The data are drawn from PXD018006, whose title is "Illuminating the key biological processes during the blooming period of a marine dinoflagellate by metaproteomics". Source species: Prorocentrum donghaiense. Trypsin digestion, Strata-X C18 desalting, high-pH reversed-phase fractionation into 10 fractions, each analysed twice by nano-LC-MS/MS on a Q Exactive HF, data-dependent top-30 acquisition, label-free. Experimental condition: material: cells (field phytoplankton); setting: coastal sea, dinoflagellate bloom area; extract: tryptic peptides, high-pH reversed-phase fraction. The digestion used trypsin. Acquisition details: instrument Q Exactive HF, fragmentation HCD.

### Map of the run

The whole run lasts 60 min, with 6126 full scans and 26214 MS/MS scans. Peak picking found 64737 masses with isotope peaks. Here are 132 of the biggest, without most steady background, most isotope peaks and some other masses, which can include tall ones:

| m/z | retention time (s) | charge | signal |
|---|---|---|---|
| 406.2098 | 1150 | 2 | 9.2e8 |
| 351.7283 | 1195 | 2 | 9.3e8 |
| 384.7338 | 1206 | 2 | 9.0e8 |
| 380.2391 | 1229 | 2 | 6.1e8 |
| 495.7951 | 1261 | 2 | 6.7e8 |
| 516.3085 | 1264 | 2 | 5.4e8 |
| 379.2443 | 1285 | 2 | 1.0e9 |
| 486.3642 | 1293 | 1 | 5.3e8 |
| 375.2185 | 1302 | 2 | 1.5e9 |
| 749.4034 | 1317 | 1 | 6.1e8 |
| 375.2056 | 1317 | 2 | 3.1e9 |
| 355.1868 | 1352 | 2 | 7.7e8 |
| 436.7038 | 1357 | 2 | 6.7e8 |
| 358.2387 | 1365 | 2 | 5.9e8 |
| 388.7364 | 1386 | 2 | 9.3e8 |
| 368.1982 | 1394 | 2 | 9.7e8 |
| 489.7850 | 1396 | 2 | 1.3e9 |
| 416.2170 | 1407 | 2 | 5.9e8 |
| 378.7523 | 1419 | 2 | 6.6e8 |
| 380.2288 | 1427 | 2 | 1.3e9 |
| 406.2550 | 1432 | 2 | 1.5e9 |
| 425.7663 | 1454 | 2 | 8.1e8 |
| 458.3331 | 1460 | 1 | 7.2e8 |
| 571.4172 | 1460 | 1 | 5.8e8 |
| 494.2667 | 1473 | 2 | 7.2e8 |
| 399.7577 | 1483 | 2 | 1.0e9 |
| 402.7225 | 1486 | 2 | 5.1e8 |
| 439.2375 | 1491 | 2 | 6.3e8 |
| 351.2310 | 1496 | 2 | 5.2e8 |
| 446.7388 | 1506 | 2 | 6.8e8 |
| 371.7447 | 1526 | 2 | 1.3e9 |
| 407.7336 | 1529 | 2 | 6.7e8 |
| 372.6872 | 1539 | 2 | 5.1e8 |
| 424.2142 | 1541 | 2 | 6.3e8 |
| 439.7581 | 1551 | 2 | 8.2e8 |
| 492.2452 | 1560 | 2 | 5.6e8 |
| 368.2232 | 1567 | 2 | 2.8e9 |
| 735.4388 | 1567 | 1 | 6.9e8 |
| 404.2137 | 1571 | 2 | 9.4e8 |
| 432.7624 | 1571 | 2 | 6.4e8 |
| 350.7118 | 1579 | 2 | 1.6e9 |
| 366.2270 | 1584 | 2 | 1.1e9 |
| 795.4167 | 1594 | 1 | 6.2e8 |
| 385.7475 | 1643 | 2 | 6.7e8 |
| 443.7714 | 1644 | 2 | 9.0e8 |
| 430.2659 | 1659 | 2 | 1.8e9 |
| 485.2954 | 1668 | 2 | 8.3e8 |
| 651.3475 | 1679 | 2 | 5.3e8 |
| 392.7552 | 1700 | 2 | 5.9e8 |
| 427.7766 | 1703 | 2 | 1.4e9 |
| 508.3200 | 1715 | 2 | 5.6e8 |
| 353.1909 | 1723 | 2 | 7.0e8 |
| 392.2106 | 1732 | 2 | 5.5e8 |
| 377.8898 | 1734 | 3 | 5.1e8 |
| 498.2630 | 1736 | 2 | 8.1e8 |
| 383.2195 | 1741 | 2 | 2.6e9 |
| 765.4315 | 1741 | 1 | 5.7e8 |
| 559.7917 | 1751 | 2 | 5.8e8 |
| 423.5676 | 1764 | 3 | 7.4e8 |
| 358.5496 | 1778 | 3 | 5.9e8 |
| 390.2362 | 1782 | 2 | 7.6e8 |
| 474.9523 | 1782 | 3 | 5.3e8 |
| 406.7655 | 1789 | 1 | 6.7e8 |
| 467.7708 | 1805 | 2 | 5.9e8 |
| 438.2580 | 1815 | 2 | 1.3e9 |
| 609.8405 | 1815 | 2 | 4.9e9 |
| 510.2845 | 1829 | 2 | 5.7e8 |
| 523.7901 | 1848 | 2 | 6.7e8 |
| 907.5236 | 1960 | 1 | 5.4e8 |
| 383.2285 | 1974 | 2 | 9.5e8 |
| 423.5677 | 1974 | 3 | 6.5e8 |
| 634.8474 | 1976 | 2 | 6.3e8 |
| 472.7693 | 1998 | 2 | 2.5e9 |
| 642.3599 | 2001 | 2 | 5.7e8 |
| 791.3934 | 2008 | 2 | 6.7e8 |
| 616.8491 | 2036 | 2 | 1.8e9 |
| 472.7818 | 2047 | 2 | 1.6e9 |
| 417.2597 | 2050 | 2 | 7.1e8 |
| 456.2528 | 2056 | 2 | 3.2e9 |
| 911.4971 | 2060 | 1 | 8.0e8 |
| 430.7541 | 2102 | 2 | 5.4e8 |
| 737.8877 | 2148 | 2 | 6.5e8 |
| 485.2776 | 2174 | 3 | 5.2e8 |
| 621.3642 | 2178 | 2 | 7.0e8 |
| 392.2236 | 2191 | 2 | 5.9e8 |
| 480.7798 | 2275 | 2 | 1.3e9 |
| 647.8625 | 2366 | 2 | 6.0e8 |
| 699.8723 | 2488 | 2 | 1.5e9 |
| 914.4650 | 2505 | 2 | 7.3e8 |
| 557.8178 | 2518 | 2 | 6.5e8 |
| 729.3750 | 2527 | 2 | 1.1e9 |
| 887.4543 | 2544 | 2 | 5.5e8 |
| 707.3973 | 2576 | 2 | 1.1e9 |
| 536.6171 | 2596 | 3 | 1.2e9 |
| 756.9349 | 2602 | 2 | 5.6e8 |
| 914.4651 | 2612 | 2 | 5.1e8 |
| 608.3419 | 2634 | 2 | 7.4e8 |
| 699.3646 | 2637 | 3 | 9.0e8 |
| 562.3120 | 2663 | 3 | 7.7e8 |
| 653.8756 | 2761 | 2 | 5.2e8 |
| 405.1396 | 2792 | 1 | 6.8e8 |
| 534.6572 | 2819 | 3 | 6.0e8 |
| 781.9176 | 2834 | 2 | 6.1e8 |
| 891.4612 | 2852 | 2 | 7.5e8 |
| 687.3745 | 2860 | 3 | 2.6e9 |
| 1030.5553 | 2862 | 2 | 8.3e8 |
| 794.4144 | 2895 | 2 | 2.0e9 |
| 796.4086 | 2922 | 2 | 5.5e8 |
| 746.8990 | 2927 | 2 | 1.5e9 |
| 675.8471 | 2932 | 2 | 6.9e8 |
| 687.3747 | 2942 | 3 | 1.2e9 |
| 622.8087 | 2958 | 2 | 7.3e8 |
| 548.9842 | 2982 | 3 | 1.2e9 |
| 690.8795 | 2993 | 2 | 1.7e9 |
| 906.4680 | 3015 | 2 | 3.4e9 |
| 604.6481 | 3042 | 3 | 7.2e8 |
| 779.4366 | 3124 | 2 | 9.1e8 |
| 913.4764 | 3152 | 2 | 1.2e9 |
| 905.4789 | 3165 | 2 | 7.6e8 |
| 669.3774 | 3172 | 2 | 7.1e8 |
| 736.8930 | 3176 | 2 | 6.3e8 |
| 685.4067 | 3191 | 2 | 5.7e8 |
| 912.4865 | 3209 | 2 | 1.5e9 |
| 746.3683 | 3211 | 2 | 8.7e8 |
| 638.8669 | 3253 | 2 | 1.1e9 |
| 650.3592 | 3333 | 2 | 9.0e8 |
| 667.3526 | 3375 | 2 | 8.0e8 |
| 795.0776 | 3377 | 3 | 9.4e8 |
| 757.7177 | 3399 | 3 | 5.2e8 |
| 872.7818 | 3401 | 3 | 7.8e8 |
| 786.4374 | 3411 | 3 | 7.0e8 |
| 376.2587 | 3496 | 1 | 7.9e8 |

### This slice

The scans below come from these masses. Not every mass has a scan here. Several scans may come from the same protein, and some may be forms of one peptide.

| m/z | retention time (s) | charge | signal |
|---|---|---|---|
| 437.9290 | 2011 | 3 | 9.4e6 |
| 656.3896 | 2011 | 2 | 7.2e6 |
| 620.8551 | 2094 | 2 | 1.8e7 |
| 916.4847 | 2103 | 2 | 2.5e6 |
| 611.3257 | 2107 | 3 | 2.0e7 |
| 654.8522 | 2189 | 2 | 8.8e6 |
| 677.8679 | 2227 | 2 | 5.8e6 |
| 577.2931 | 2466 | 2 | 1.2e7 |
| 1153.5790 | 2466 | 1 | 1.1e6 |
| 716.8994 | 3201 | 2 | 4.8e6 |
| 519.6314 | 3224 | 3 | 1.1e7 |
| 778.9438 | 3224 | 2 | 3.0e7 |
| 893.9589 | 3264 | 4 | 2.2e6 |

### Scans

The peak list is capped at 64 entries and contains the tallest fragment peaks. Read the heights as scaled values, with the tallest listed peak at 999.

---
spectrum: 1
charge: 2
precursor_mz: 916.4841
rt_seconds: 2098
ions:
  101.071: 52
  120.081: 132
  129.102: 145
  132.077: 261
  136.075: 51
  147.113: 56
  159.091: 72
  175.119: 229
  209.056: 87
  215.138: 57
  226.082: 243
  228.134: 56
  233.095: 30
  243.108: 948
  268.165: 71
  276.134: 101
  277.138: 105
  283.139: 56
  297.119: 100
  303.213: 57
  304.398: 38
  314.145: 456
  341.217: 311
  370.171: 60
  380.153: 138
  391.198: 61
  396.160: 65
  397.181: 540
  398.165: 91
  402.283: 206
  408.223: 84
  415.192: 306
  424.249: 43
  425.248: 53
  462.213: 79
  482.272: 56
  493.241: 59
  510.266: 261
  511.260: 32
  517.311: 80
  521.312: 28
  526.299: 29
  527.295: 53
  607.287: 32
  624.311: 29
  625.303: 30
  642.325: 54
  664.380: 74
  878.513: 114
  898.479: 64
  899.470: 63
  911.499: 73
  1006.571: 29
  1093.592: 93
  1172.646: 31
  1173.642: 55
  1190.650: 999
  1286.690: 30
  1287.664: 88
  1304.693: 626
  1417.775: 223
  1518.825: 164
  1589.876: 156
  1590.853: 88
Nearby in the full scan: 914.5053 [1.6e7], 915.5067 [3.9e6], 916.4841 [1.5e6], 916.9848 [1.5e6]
Assigned peaks: 175.119 -> y1 +R | 303.213 -> y2 +K | 402.283 -> y3 +V | 517.311 -> y4 +D | 664.380 -> y5 +F | 878.513 -> y7 +TL | 1006.571 -> y8 +Q | 1093.592 -> y9 +S | 1190.650 -> y10 +P | 1304.693 -> y11 +N | 1417.775 -> y12 +I | 1518.825 -> y13 +T | 1589.876 -> y14 +A | 243.108 -> b2 +NQ | 314.145 -> b3 +A | 415.192 -> b4 +T | 642.325 -> b6 +IN | 1172.646 -> y10-H2O | 1286.690 -> y11-H2O | 1287.664 -> y11-NH3 | 226.082 -> b2-NH3 | 297.119 -> b3-NH3 | 397.181 -> b4-H2O | 398.165 -> b4-NH3 | 510.266 -> b5-H2O | 624.311 -> b6-H2O | 215.138 -> int. TI | 228.134 -> int. IN | 101.071 -> Q immonium | 120.081 -> F immonium
Proposed peptides: {"NQATINPSQTLFDVKR": 0.99}
From: Uncharacterized protein (PCOR1329_LOCUS55976, A0ABN9V9W4, Prorocentrum cordatum)

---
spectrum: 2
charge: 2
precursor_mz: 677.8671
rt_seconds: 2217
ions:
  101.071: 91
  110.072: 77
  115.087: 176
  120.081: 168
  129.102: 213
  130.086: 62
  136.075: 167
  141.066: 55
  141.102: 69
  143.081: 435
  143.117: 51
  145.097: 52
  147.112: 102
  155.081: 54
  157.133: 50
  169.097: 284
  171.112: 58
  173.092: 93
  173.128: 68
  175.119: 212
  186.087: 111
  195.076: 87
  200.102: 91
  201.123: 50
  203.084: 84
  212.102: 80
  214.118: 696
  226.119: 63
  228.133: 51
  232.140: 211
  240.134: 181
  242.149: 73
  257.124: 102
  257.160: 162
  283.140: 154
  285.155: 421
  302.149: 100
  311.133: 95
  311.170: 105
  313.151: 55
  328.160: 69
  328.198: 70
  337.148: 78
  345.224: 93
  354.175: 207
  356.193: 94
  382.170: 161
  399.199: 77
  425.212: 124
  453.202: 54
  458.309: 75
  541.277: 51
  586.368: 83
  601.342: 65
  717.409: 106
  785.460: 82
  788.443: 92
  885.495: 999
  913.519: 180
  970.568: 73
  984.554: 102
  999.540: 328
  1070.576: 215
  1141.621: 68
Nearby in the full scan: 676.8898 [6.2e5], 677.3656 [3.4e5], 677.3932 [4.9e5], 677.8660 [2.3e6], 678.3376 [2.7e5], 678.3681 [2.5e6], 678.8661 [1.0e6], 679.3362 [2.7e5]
Assigned peaks: 175.119 -> y1 +R | 232.140 -> y2 +G | 999.540 -> y12 | 1070.576 -> y13 +A | 1141.621 -> y14 +A | 143.081 -> b2 +AA | 214.118 -> b3 +A | 285.155 -> b4 +A | 356.193 -> b5 +A | 115.087 -> a2 | 257.160 -> a4 | 328.198 -> a5
Proposed peptides: {"AAAAAAAAAAAARGGGR": 0.35, "AAAAGQALPSWRR": 0.05}
More than one peptide fits the precursor and some of the fragments.

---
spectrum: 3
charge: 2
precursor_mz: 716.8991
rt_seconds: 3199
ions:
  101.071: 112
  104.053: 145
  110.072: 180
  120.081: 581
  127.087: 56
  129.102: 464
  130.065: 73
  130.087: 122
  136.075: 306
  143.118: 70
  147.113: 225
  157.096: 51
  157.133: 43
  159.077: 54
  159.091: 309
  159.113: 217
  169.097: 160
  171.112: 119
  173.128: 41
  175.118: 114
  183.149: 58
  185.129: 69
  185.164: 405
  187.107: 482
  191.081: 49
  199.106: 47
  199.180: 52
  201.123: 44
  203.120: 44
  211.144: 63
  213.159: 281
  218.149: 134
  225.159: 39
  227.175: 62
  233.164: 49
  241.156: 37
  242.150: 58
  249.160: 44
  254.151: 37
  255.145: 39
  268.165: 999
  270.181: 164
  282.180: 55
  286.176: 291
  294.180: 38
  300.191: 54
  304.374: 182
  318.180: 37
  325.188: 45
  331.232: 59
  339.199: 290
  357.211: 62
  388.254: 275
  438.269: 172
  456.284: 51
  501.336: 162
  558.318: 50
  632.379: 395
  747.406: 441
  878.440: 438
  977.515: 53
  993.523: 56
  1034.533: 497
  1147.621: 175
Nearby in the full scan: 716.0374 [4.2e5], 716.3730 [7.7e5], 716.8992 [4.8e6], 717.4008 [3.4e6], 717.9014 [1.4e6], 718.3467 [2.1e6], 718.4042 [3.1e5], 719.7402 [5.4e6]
Assigned peaks: 147.113 -> y1 +K | 218.149 -> y2 +A | 331.232 -> y3 +L | 388.254 -> y4 +G | 501.336 -> y5 +L | 632.379 -> y6 +M | 747.406 -> y7 +N[+0.9840] | 878.440 -> y8 +M | 977.515 -> y9 +V | 1034.533 -> y10 +G | 1147.621 -> y11 +L | 187.107 -> b2 +VS | 286.176 -> b3 +V | 456.284 -> b5 +LG | 129.102 -> y1-H2O | 130.087 -> y1-NH3 | 201.123 -> y2-NH3 | 169.097 -> b2-H2O | 268.165 -> b3-H2O | 438.269 -> b5-H2O | 159.113 -> a2 | 143.118 -> int. LG-CO | 157.096 -> int. GV | 157.133 -> int. LA-CO | 171.112 -> int. LG | 185.129 -> int. LA | 185.164 -> int. VL-CO | 213.159 -> int. VL | 242.150 -> int. GLA | 270.181 -> int. VLG | 282.180 -> int. SVL-H2O | 300.191 -> int. SVL | 357.211 -> int. SVLG | 104.053 -> M immonium
Proposed peptides: {"VSVLGVMN[+0.9840]MLGLAK": 0.99}
From: UDP-glucuronate decarboxylase (PCOR1329_LOCUS77426, A0ABN9XNA1, Prorocentrum cordatum)

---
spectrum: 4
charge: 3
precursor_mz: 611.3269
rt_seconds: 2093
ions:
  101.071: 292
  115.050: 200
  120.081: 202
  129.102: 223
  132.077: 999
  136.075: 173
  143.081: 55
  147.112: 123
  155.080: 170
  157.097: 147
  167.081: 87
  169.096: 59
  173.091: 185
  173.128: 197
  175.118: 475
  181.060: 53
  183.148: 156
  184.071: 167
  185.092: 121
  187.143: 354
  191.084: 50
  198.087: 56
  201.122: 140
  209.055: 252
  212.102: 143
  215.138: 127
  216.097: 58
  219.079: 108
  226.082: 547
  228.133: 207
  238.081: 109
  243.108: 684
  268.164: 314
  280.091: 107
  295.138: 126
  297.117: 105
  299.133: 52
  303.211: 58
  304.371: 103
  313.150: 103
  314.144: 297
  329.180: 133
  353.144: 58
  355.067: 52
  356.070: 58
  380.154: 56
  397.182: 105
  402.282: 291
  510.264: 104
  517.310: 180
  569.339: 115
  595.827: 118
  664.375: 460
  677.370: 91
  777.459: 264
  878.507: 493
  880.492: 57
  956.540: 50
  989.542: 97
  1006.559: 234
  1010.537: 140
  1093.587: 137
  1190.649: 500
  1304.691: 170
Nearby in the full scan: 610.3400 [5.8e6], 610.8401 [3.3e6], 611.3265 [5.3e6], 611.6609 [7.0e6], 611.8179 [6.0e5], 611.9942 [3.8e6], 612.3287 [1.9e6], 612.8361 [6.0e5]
The same neutral mass as scan 1, at another charge and at about the same time. Recurring here: that scan's y3, y4, y5, y7, y8, y9, y10 and y11.
Assigned peaks: 175.118 -> y1 +R | 303.211 -> y2 +K | 402.282 -> y3 +V | 517.310 -> y4 +D | 664.375 -> y5 +F | 777.459 -> y6 +L | 878.507 -> y7 +T | 1006.559 -> y8 +Q | 1093.587 -> y9 +S | 1190.649 -> y10 +P | 595.827 -> y10(2+) | 1304.691 -> y11 +N | 243.108 -> b2 +NQ | 314.144 -> b3 +A | 989.542 -> y8-NH3 | 226.082 -> b2-NH3 | 297.117 -> b3-NH3 | 397.182 -> b4-H2O | 510.264 -> b5-H2O | 155.080 -> int. AT-H2O | 157.097 -> int. PS-CO | 167.081 -> int. PS-H2O | 173.091 -> int. AT | 185.092 -> int. PS | 187.143 -> int. TI-CO | 198.087 -> int. SQ-H2O | 212.102 -> int. NP | 215.138 -> int. TI | 216.097 -> int. SQ | 228.133 -> int. IN | 295.138 -> int. PSQ-H2O | 299.133 -> int. NPS | 313.150 -> int. PSQ | 329.180 -> int. TIN | 101.071 -> Q immonium | 120.081 -> F immonium
Proposed peptides: {"NQATINPSQTLFDVKR": 0.99}
From: Uncharacterized protein (PCOR1329_LOCUS55976, A0ABN9V9W4, Prorocentrum cordatum)

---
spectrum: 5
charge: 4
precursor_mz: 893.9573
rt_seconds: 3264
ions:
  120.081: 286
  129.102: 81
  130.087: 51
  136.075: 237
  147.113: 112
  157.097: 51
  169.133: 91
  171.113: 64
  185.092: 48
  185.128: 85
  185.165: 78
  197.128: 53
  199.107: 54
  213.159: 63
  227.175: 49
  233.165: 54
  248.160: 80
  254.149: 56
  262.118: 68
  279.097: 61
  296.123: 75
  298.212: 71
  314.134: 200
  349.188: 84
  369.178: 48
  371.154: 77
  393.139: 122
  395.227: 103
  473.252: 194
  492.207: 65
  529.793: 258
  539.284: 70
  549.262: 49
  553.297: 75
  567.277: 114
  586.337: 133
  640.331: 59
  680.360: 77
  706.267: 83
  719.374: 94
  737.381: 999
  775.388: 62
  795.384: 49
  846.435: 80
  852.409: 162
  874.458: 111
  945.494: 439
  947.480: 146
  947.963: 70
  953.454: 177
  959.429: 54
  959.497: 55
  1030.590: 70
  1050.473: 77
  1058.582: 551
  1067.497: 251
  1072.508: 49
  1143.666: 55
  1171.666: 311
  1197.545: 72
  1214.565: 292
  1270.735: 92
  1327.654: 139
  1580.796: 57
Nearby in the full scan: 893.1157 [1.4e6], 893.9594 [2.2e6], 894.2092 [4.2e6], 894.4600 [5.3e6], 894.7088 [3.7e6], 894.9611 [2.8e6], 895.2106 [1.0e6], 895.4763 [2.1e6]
Assigned peaks: 147.113 -> y1 +K | 248.160 -> y2 +T | 395.227 -> y3 +F | 553.297 -> y5 +GT | 640.331 -> y6 +S | 737.381 -> y7 +P | 852.409 -> y8 +D | 953.454 -> y9 +T | 1067.497 -> y10 +N | 1214.565 -> y11 +F | 1327.654 -> y12 +L | 1580.796 -> y15 +GPV | 775.388 -> b7 | 874.458 -> b8 +V | 945.494 -> b9 +A | 473.252 -> b9(2+) | 1058.582 -> b10 +L | 529.793 -> b10(2+) | 1171.666 -> b11 +L | 586.337 -> b11(2+) | 1270.735 -> b12 +V | 129.102 -> y1-H2O | 130.087 -> y1-NH3 | 719.374 -> y7-H2O | 1050.473 -> y10-NH3 | 1197.545 -> y11-NH3 | 1030.590 -> a10 | 1143.666 -> a11 | 157.097 -> int. GV | 169.133 -> int. PV-CO | 171.113 -> int. VA | 185.092 -> int. PS | 185.128 -> int. AL | 185.165 -> int. LV-CO | 197.128 -> int. PV | 213.159 -> int. LV | 227.175 -> int. LL | 254.149 -> int. GPV | 262.118 -> int. FN | 279.097 -> int. YD | 296.123 -> int. TDP-H2O | 298.212 -> int. ALL | 314.134 -> int. TDP | 369.178 -> int. DGPV | 371.154 -> int. TDGP | 393.139 -> int. GGYD | 120.081 -> F immonium | 136.075 -> Y immonium
Proposed peptides: {"VMSRPFGVALLVGGYDP[+15.9949]TDGPVLFNTDPSGTFTK as its M+1 isotope": 0.60, "VMSRPFGVALLVGGYDPTDGP[+15.9949]VLFNTDPSGTFTK as its M+1 isotope": 0.30}
The peaks do not settle the modification site.
From: Proteasome alpha-type subunits domain-containing protein (PCOR1329_LOCUS19289, A0ABN9RCJ1, Prorocentrum cordatum)

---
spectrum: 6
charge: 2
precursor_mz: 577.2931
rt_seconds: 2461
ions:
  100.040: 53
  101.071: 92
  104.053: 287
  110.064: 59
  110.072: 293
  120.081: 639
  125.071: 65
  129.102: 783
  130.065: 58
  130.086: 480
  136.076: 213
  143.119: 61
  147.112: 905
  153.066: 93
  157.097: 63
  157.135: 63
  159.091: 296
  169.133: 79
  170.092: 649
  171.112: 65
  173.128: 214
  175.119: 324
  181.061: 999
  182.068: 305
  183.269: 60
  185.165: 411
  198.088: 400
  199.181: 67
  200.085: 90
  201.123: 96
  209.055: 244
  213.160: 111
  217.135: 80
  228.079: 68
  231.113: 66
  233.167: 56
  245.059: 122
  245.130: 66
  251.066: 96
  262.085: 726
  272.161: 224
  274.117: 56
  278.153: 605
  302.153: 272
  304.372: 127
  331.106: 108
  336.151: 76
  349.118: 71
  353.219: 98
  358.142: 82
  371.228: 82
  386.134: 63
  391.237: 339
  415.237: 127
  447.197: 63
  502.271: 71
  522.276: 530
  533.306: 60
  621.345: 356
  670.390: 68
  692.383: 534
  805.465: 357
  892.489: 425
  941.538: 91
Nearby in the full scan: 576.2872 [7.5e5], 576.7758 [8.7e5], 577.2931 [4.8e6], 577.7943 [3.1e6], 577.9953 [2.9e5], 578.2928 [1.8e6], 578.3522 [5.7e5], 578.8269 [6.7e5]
Assigned peaks: 147.112 -> y1 +K | 278.153 -> y2 +M | 391.237 -> y3 +L | 522.276 -> y4 +M | 621.345 -> y5 +V | 692.383 -> y6 +A | 805.465 -> y7 +L | 262.085 -> b2 +NM[+15.9949] | 349.118 -> b3 +S | 129.102 -> y1-H2O | 130.086 -> y1-NH3 | 198.088 -> b2-CH4SO | 245.059 -> b2-NH3 | 331.106 -> b3-H2O | 272.161 -> int. SLA | 302.153 -> int. AVM | 371.228 -> int. SLAV | 415.237 -> int. LAVM | 104.053 -> M immonium
Proposed peptides: {"NM[+15.9949]SLAVMLMK": 0.99}
From: Malate dehydrogenase (quinone) (PCOR1329_LOCUS59276, A0ABN9VLV4, Prorocentrum cordatum)

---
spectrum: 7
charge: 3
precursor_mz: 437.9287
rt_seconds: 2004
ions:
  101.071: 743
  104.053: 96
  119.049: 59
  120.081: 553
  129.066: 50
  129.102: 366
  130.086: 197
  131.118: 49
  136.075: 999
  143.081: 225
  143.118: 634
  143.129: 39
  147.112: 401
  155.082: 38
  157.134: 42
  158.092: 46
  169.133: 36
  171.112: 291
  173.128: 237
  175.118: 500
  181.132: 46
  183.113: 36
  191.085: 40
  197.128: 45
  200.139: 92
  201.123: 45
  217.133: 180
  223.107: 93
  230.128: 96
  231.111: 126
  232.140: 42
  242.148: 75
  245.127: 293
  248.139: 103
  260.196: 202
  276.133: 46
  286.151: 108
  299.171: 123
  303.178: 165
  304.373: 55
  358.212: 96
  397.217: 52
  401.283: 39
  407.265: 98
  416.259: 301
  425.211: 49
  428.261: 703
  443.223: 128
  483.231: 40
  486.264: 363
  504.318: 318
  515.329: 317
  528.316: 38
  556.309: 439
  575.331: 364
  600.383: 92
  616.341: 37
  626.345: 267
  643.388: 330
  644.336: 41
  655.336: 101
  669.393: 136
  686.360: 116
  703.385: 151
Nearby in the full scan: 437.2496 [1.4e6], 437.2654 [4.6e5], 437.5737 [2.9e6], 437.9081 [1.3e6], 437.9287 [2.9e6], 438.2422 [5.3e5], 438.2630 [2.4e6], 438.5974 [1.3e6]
Assigned peaks: 175.118 -> y1 +R | 303.178 -> y2 +Q | 416.259 -> y3 +L | 515.329 -> y4 +V | 643.388 -> y5 +Q | 200.139 -> b2 +KA | 443.223 -> b4 +QD | 556.309 -> b5 +I | 669.393 -> b6 +I | 158.092 -> y1-NH3 | 286.151 -> y2-NH3 | 183.113 -> b2-NH3 | 425.211 -> b4-H2O | 528.316 -> a5 | 101.071 -> Q immonium
Proposed peptides: {"KAQDIIQVLQR": 0.99}
From: RNA helicase (PCOR1329_LOCUS44486, A0ABN9U2G8, Prorocentrum cordatum)

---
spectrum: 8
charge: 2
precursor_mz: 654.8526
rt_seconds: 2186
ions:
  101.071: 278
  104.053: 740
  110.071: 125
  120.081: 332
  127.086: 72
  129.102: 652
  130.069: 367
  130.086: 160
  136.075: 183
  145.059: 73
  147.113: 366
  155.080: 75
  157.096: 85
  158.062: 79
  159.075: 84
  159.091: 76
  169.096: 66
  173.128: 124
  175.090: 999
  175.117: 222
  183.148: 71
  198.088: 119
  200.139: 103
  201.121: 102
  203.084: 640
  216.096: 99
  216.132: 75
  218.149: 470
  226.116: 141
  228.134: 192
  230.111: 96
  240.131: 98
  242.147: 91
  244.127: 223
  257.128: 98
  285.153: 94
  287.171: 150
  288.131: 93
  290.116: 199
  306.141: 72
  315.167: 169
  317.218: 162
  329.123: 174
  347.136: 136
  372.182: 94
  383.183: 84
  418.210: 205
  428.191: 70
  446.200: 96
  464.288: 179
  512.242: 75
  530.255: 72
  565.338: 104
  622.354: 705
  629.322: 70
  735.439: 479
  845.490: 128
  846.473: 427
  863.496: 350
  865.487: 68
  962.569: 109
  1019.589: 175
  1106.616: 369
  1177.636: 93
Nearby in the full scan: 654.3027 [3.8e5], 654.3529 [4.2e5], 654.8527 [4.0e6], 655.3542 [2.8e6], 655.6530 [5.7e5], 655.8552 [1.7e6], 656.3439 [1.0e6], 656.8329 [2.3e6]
Assigned peaks: 147.113 -> y1 +K | 218.149 -> y2 +A | 317.218 -> y3 +V | 464.288 -> y4 +F | 565.338 -> y5 +T | 622.354 -> y6 +G | 735.439 -> y7 +L | 863.496 -> y8 +Q | 962.569 -> y9 +V | 1019.589 -> y10 +G | 1106.616 -> y11 +S | 203.084 -> b2 +MA | 290.116 -> b3 +S | 347.136 -> b4 +G | 129.102 -> y1-H2O | 130.086 -> y1-NH3 | 200.139 -> y2-H2O | 201.121 -> y2-NH3 | 845.490 -> y8-H2O | 846.473 -> y8-NH3 | 329.123 -> b4-H2O | 428.191 -> b5-H2O | 175.090 -> a2 | 145.059 -> int. SG | 157.096 -> int. GV | 159.075 -> int. AS | 198.088 -> int. ASG-H2O | 216.096 -> int. ASG | 226.116 -> int. SGV-H2O | 228.134 -> int. VQ | 242.147 -> int. QL | 244.127 -> int. SGV | 285.153 -> int. GVQ | 315.167 -> int. ASGV | 101.071 -> Q immonium | 104.053 -> M immonium | 120.081 -> F immonium
Proposed peptides: {"MASGVQLGTFVAK": 0.99}
From: Ubiquitin-activating enzyme E1 C-terminal domain-containing protein (PCOR1329_LOCUS72608, A0ABN9X1U1, Prorocentrum cordatum)

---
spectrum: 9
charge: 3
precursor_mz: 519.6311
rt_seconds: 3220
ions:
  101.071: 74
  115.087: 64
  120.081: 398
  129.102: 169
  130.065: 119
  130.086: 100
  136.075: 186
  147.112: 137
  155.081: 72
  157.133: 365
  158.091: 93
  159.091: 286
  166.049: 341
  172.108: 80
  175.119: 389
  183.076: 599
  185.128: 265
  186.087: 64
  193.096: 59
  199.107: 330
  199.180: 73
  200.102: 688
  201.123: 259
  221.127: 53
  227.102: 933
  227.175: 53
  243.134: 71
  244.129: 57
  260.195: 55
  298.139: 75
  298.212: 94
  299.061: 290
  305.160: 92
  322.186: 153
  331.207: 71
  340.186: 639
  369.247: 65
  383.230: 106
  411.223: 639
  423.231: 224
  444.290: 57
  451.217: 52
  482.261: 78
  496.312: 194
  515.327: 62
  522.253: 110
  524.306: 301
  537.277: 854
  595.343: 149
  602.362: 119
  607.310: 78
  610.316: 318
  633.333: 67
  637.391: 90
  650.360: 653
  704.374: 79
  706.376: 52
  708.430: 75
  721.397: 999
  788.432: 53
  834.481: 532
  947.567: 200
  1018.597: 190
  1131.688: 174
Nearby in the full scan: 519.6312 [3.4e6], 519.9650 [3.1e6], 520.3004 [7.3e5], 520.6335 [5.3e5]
Assigned peaks: 175.119 -> y1 +R | 322.186 -> y2 +F | 423.231 -> y3 +T | 537.277 -> y4 +N | 650.360 -> y5 +I | 721.397 -> y6 +A | 834.481 -> y7 +L | 947.567 -> y8 +I | 1018.597 -> y9 +A | 1131.688 -> y10 +L | 200.102 -> b2 +AQ | 610.316 -> b6 | 158.091 -> y1-NH3 | 305.160 -> y2-NH3 | 633.333 -> y5-NH3 | 704.374 -> y6-NH3 | 183.076 -> b2-NH3 | 522.253 -> b5-NH3 | 706.376 -> b7-NH3 | 172.108 -> a2 | 157.133 -> int. LA-CO | 185.128 -> int. LA | 199.107 -> int. PE-CO | 199.180 -> int. IL-CO | 227.102 -> int. PE | 227.175 -> int. IL | 243.134 -> int. EL | 298.212 -> int. LAI | 340.186 -> int. PEL | 369.247 -> int. AILA | 411.223 -> int. PELA | 524.306 -> int. PELAI | 637.391 -> int. PELAIL | 101.071 -> Q immonium | 120.081 -> F immonium
Proposed peptides: {"AQPELAILAINTFR": 0.99}
From: Clathrin/coatomer adaptor adaptin-like N-terminal domain-containing protein (PCOR1329_LOCUS1868, A0ABN9PH44, Prorocentrum cordatum)

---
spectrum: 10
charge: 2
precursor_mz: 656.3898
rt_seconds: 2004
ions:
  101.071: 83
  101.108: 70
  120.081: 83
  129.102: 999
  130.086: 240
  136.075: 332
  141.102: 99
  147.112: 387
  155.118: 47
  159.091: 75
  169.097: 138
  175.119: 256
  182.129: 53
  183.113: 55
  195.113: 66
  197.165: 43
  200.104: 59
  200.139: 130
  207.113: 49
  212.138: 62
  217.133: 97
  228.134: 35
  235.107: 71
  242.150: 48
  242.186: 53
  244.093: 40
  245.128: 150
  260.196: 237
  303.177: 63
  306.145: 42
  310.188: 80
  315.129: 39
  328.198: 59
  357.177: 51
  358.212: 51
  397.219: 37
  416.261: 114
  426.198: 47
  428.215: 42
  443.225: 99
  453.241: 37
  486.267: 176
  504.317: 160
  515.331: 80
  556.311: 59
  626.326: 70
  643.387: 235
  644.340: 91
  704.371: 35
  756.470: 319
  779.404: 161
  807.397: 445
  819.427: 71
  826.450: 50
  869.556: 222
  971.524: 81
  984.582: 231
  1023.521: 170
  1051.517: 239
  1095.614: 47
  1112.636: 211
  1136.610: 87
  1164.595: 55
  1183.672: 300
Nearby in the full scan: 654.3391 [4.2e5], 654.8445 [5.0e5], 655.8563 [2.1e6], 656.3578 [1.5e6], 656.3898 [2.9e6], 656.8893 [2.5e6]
Same neutral mass as scan 7, in a different charge state and at about the same time. Shared peaks include scan 7's b2, b4, b5, y1, y2, y3, y4 and y5.
Assigned peaks: 175.119 -> y1 +R | 303.177 -> y2 +Q | 416.261 -> y3 +L | 515.331 -> y4 +V | 643.387 -> y5 +Q | 756.470 -> y6 +I | 869.556 -> y7 +I | 984.582 -> y8 +D | 1112.636 -> y9 +Q | 1183.672 -> y10 +A | 200.139 -> b2 +KA | 328.198 -> b3 +Q | 443.225 -> b4 +D | 556.311 -> b5 +I | 1095.614 -> y9-NH3 | 182.129 -> b2-H2O | 183.113 -> b2-NH3 | 310.188 -> b3-H2O | 426.198 -> b4-NH3 | 101.108 -> a1 | 315.129 -> int. AQD | 357.177 -> int. QDI | 428.215 -> int. AQDI | 101.071 -> Q immonium
Proposed peptides: {"KAQDIIQVLQR": 0.99}
From: RNA helicase (PCOR1329_LOCUS44486, A0ABN9U2G8, Prorocentrum cordatum)

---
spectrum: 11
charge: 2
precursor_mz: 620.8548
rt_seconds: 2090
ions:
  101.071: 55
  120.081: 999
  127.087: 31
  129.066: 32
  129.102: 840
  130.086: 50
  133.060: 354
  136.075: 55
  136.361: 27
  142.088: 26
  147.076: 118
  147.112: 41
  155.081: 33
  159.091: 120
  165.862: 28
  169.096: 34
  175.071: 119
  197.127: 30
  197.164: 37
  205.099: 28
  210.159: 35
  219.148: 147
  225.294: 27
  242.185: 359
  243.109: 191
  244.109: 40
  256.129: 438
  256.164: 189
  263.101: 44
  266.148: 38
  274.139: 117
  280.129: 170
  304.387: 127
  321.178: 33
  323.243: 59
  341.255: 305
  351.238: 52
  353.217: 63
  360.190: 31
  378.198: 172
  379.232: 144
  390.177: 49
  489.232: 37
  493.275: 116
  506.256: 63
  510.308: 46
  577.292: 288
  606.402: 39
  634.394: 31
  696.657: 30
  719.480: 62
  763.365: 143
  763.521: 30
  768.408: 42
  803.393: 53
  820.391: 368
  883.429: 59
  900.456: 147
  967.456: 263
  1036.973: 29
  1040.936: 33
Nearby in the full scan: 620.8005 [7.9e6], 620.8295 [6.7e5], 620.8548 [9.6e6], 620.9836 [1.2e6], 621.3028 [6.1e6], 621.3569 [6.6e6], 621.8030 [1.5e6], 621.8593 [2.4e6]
Assigned peaks: 133.060 -> y1 +N | 280.129 -> y2 +F | 900.456 -> y8 | 242.185 -> b2 +LK | 341.255 -> b3 +V | 606.402 -> b6 +PPA | 719.480 -> b7 +I | 263.101 -> y2-NH3 | 390.177 -> y3-H2O | 883.429 -> y8-NH3 | 323.243 -> b3-H2O | 351.238 -> b7-H2O(2+) | 266.148 -> int. PPA | 379.232 -> int. PPAI | 493.275 -> int. PPAIN | 101.071 -> Q immonium | 120.081 -> F immonium
Proposed peptides: {"LKVPPAINQFN": 0.99}
From: 60S ribosomal protein L7a (PCOR1329_LOCUS79652, A0ABN9XV50, Prorocentrum cordatum)

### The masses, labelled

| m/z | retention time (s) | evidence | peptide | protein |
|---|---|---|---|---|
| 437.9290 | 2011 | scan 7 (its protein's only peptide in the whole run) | KAQDIIQVLQR | RNA helicase (A0ABN9U2G8) (rests on one peptide) |
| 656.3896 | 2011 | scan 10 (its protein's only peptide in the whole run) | KAQDIIQVLQR | RNA helicase (A0ABN9U2G8) (rests on one peptide) |
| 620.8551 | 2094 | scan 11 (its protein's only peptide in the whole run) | LKVPPAINQFN | 60S ribosomal protein L7a (A0ABN9XV50) (rests on one peptide) |
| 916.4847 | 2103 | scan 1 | NQATINPSQTLFDVKR | Uncharacterized protein (A0ABN9V9W4) |
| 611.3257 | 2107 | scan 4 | NQATINPSQTLFDVKR | Uncharacterized protein (A0ABN9V9W4) |
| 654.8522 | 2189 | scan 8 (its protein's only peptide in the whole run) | MASGVQLGTFVAK | Ubiquitin-activating enzyme E1 C-terminal domain-containing protein (A0ABN9X1U1) (rests on one peptide) |
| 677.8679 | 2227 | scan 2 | AAAAAAAAAAAARGGGR (only a guess) | - |
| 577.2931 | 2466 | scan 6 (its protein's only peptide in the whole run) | NM[+15.9949]SLAVMLMK | Malate dehydrogenase (quinone) (A0ABN9VLV4) (rests on one peptide) |
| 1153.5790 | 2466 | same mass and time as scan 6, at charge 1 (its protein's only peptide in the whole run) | NM[+15.9949]SLAVMLMK | Malate dehydrogenase (quinone) (A0ABN9VLV4) (rests on one peptide) |
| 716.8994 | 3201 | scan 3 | VSVLGVMN[+0.9840]MLGLAK | UDP-glucuronate decarboxylase (A0ABN9XNA1) |
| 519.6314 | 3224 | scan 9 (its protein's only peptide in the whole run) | AQPELAILAINTFR | Clathrin/coatomer adaptor adaptin-like N-terminal domain-containing protein (A0ABN9PH44) (rests on one peptide) |
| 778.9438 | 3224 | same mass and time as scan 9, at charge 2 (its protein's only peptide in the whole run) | AQPELAILAINTFR | Clathrin/coatomer adaptor adaptin-like N-terminal domain-containing protein (A0ABN9PH44) (rests on one peptide) |
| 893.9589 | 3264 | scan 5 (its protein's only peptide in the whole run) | VMSRPFGVALLVGGYDP[+15.9949]TDGPVLFNTDPSGTFTK as its M+1 isotope (site uncertain) | Proteasome alpha-type subunits domain-containing protein (A0ABN9RCJ1) (rests on one peptide) |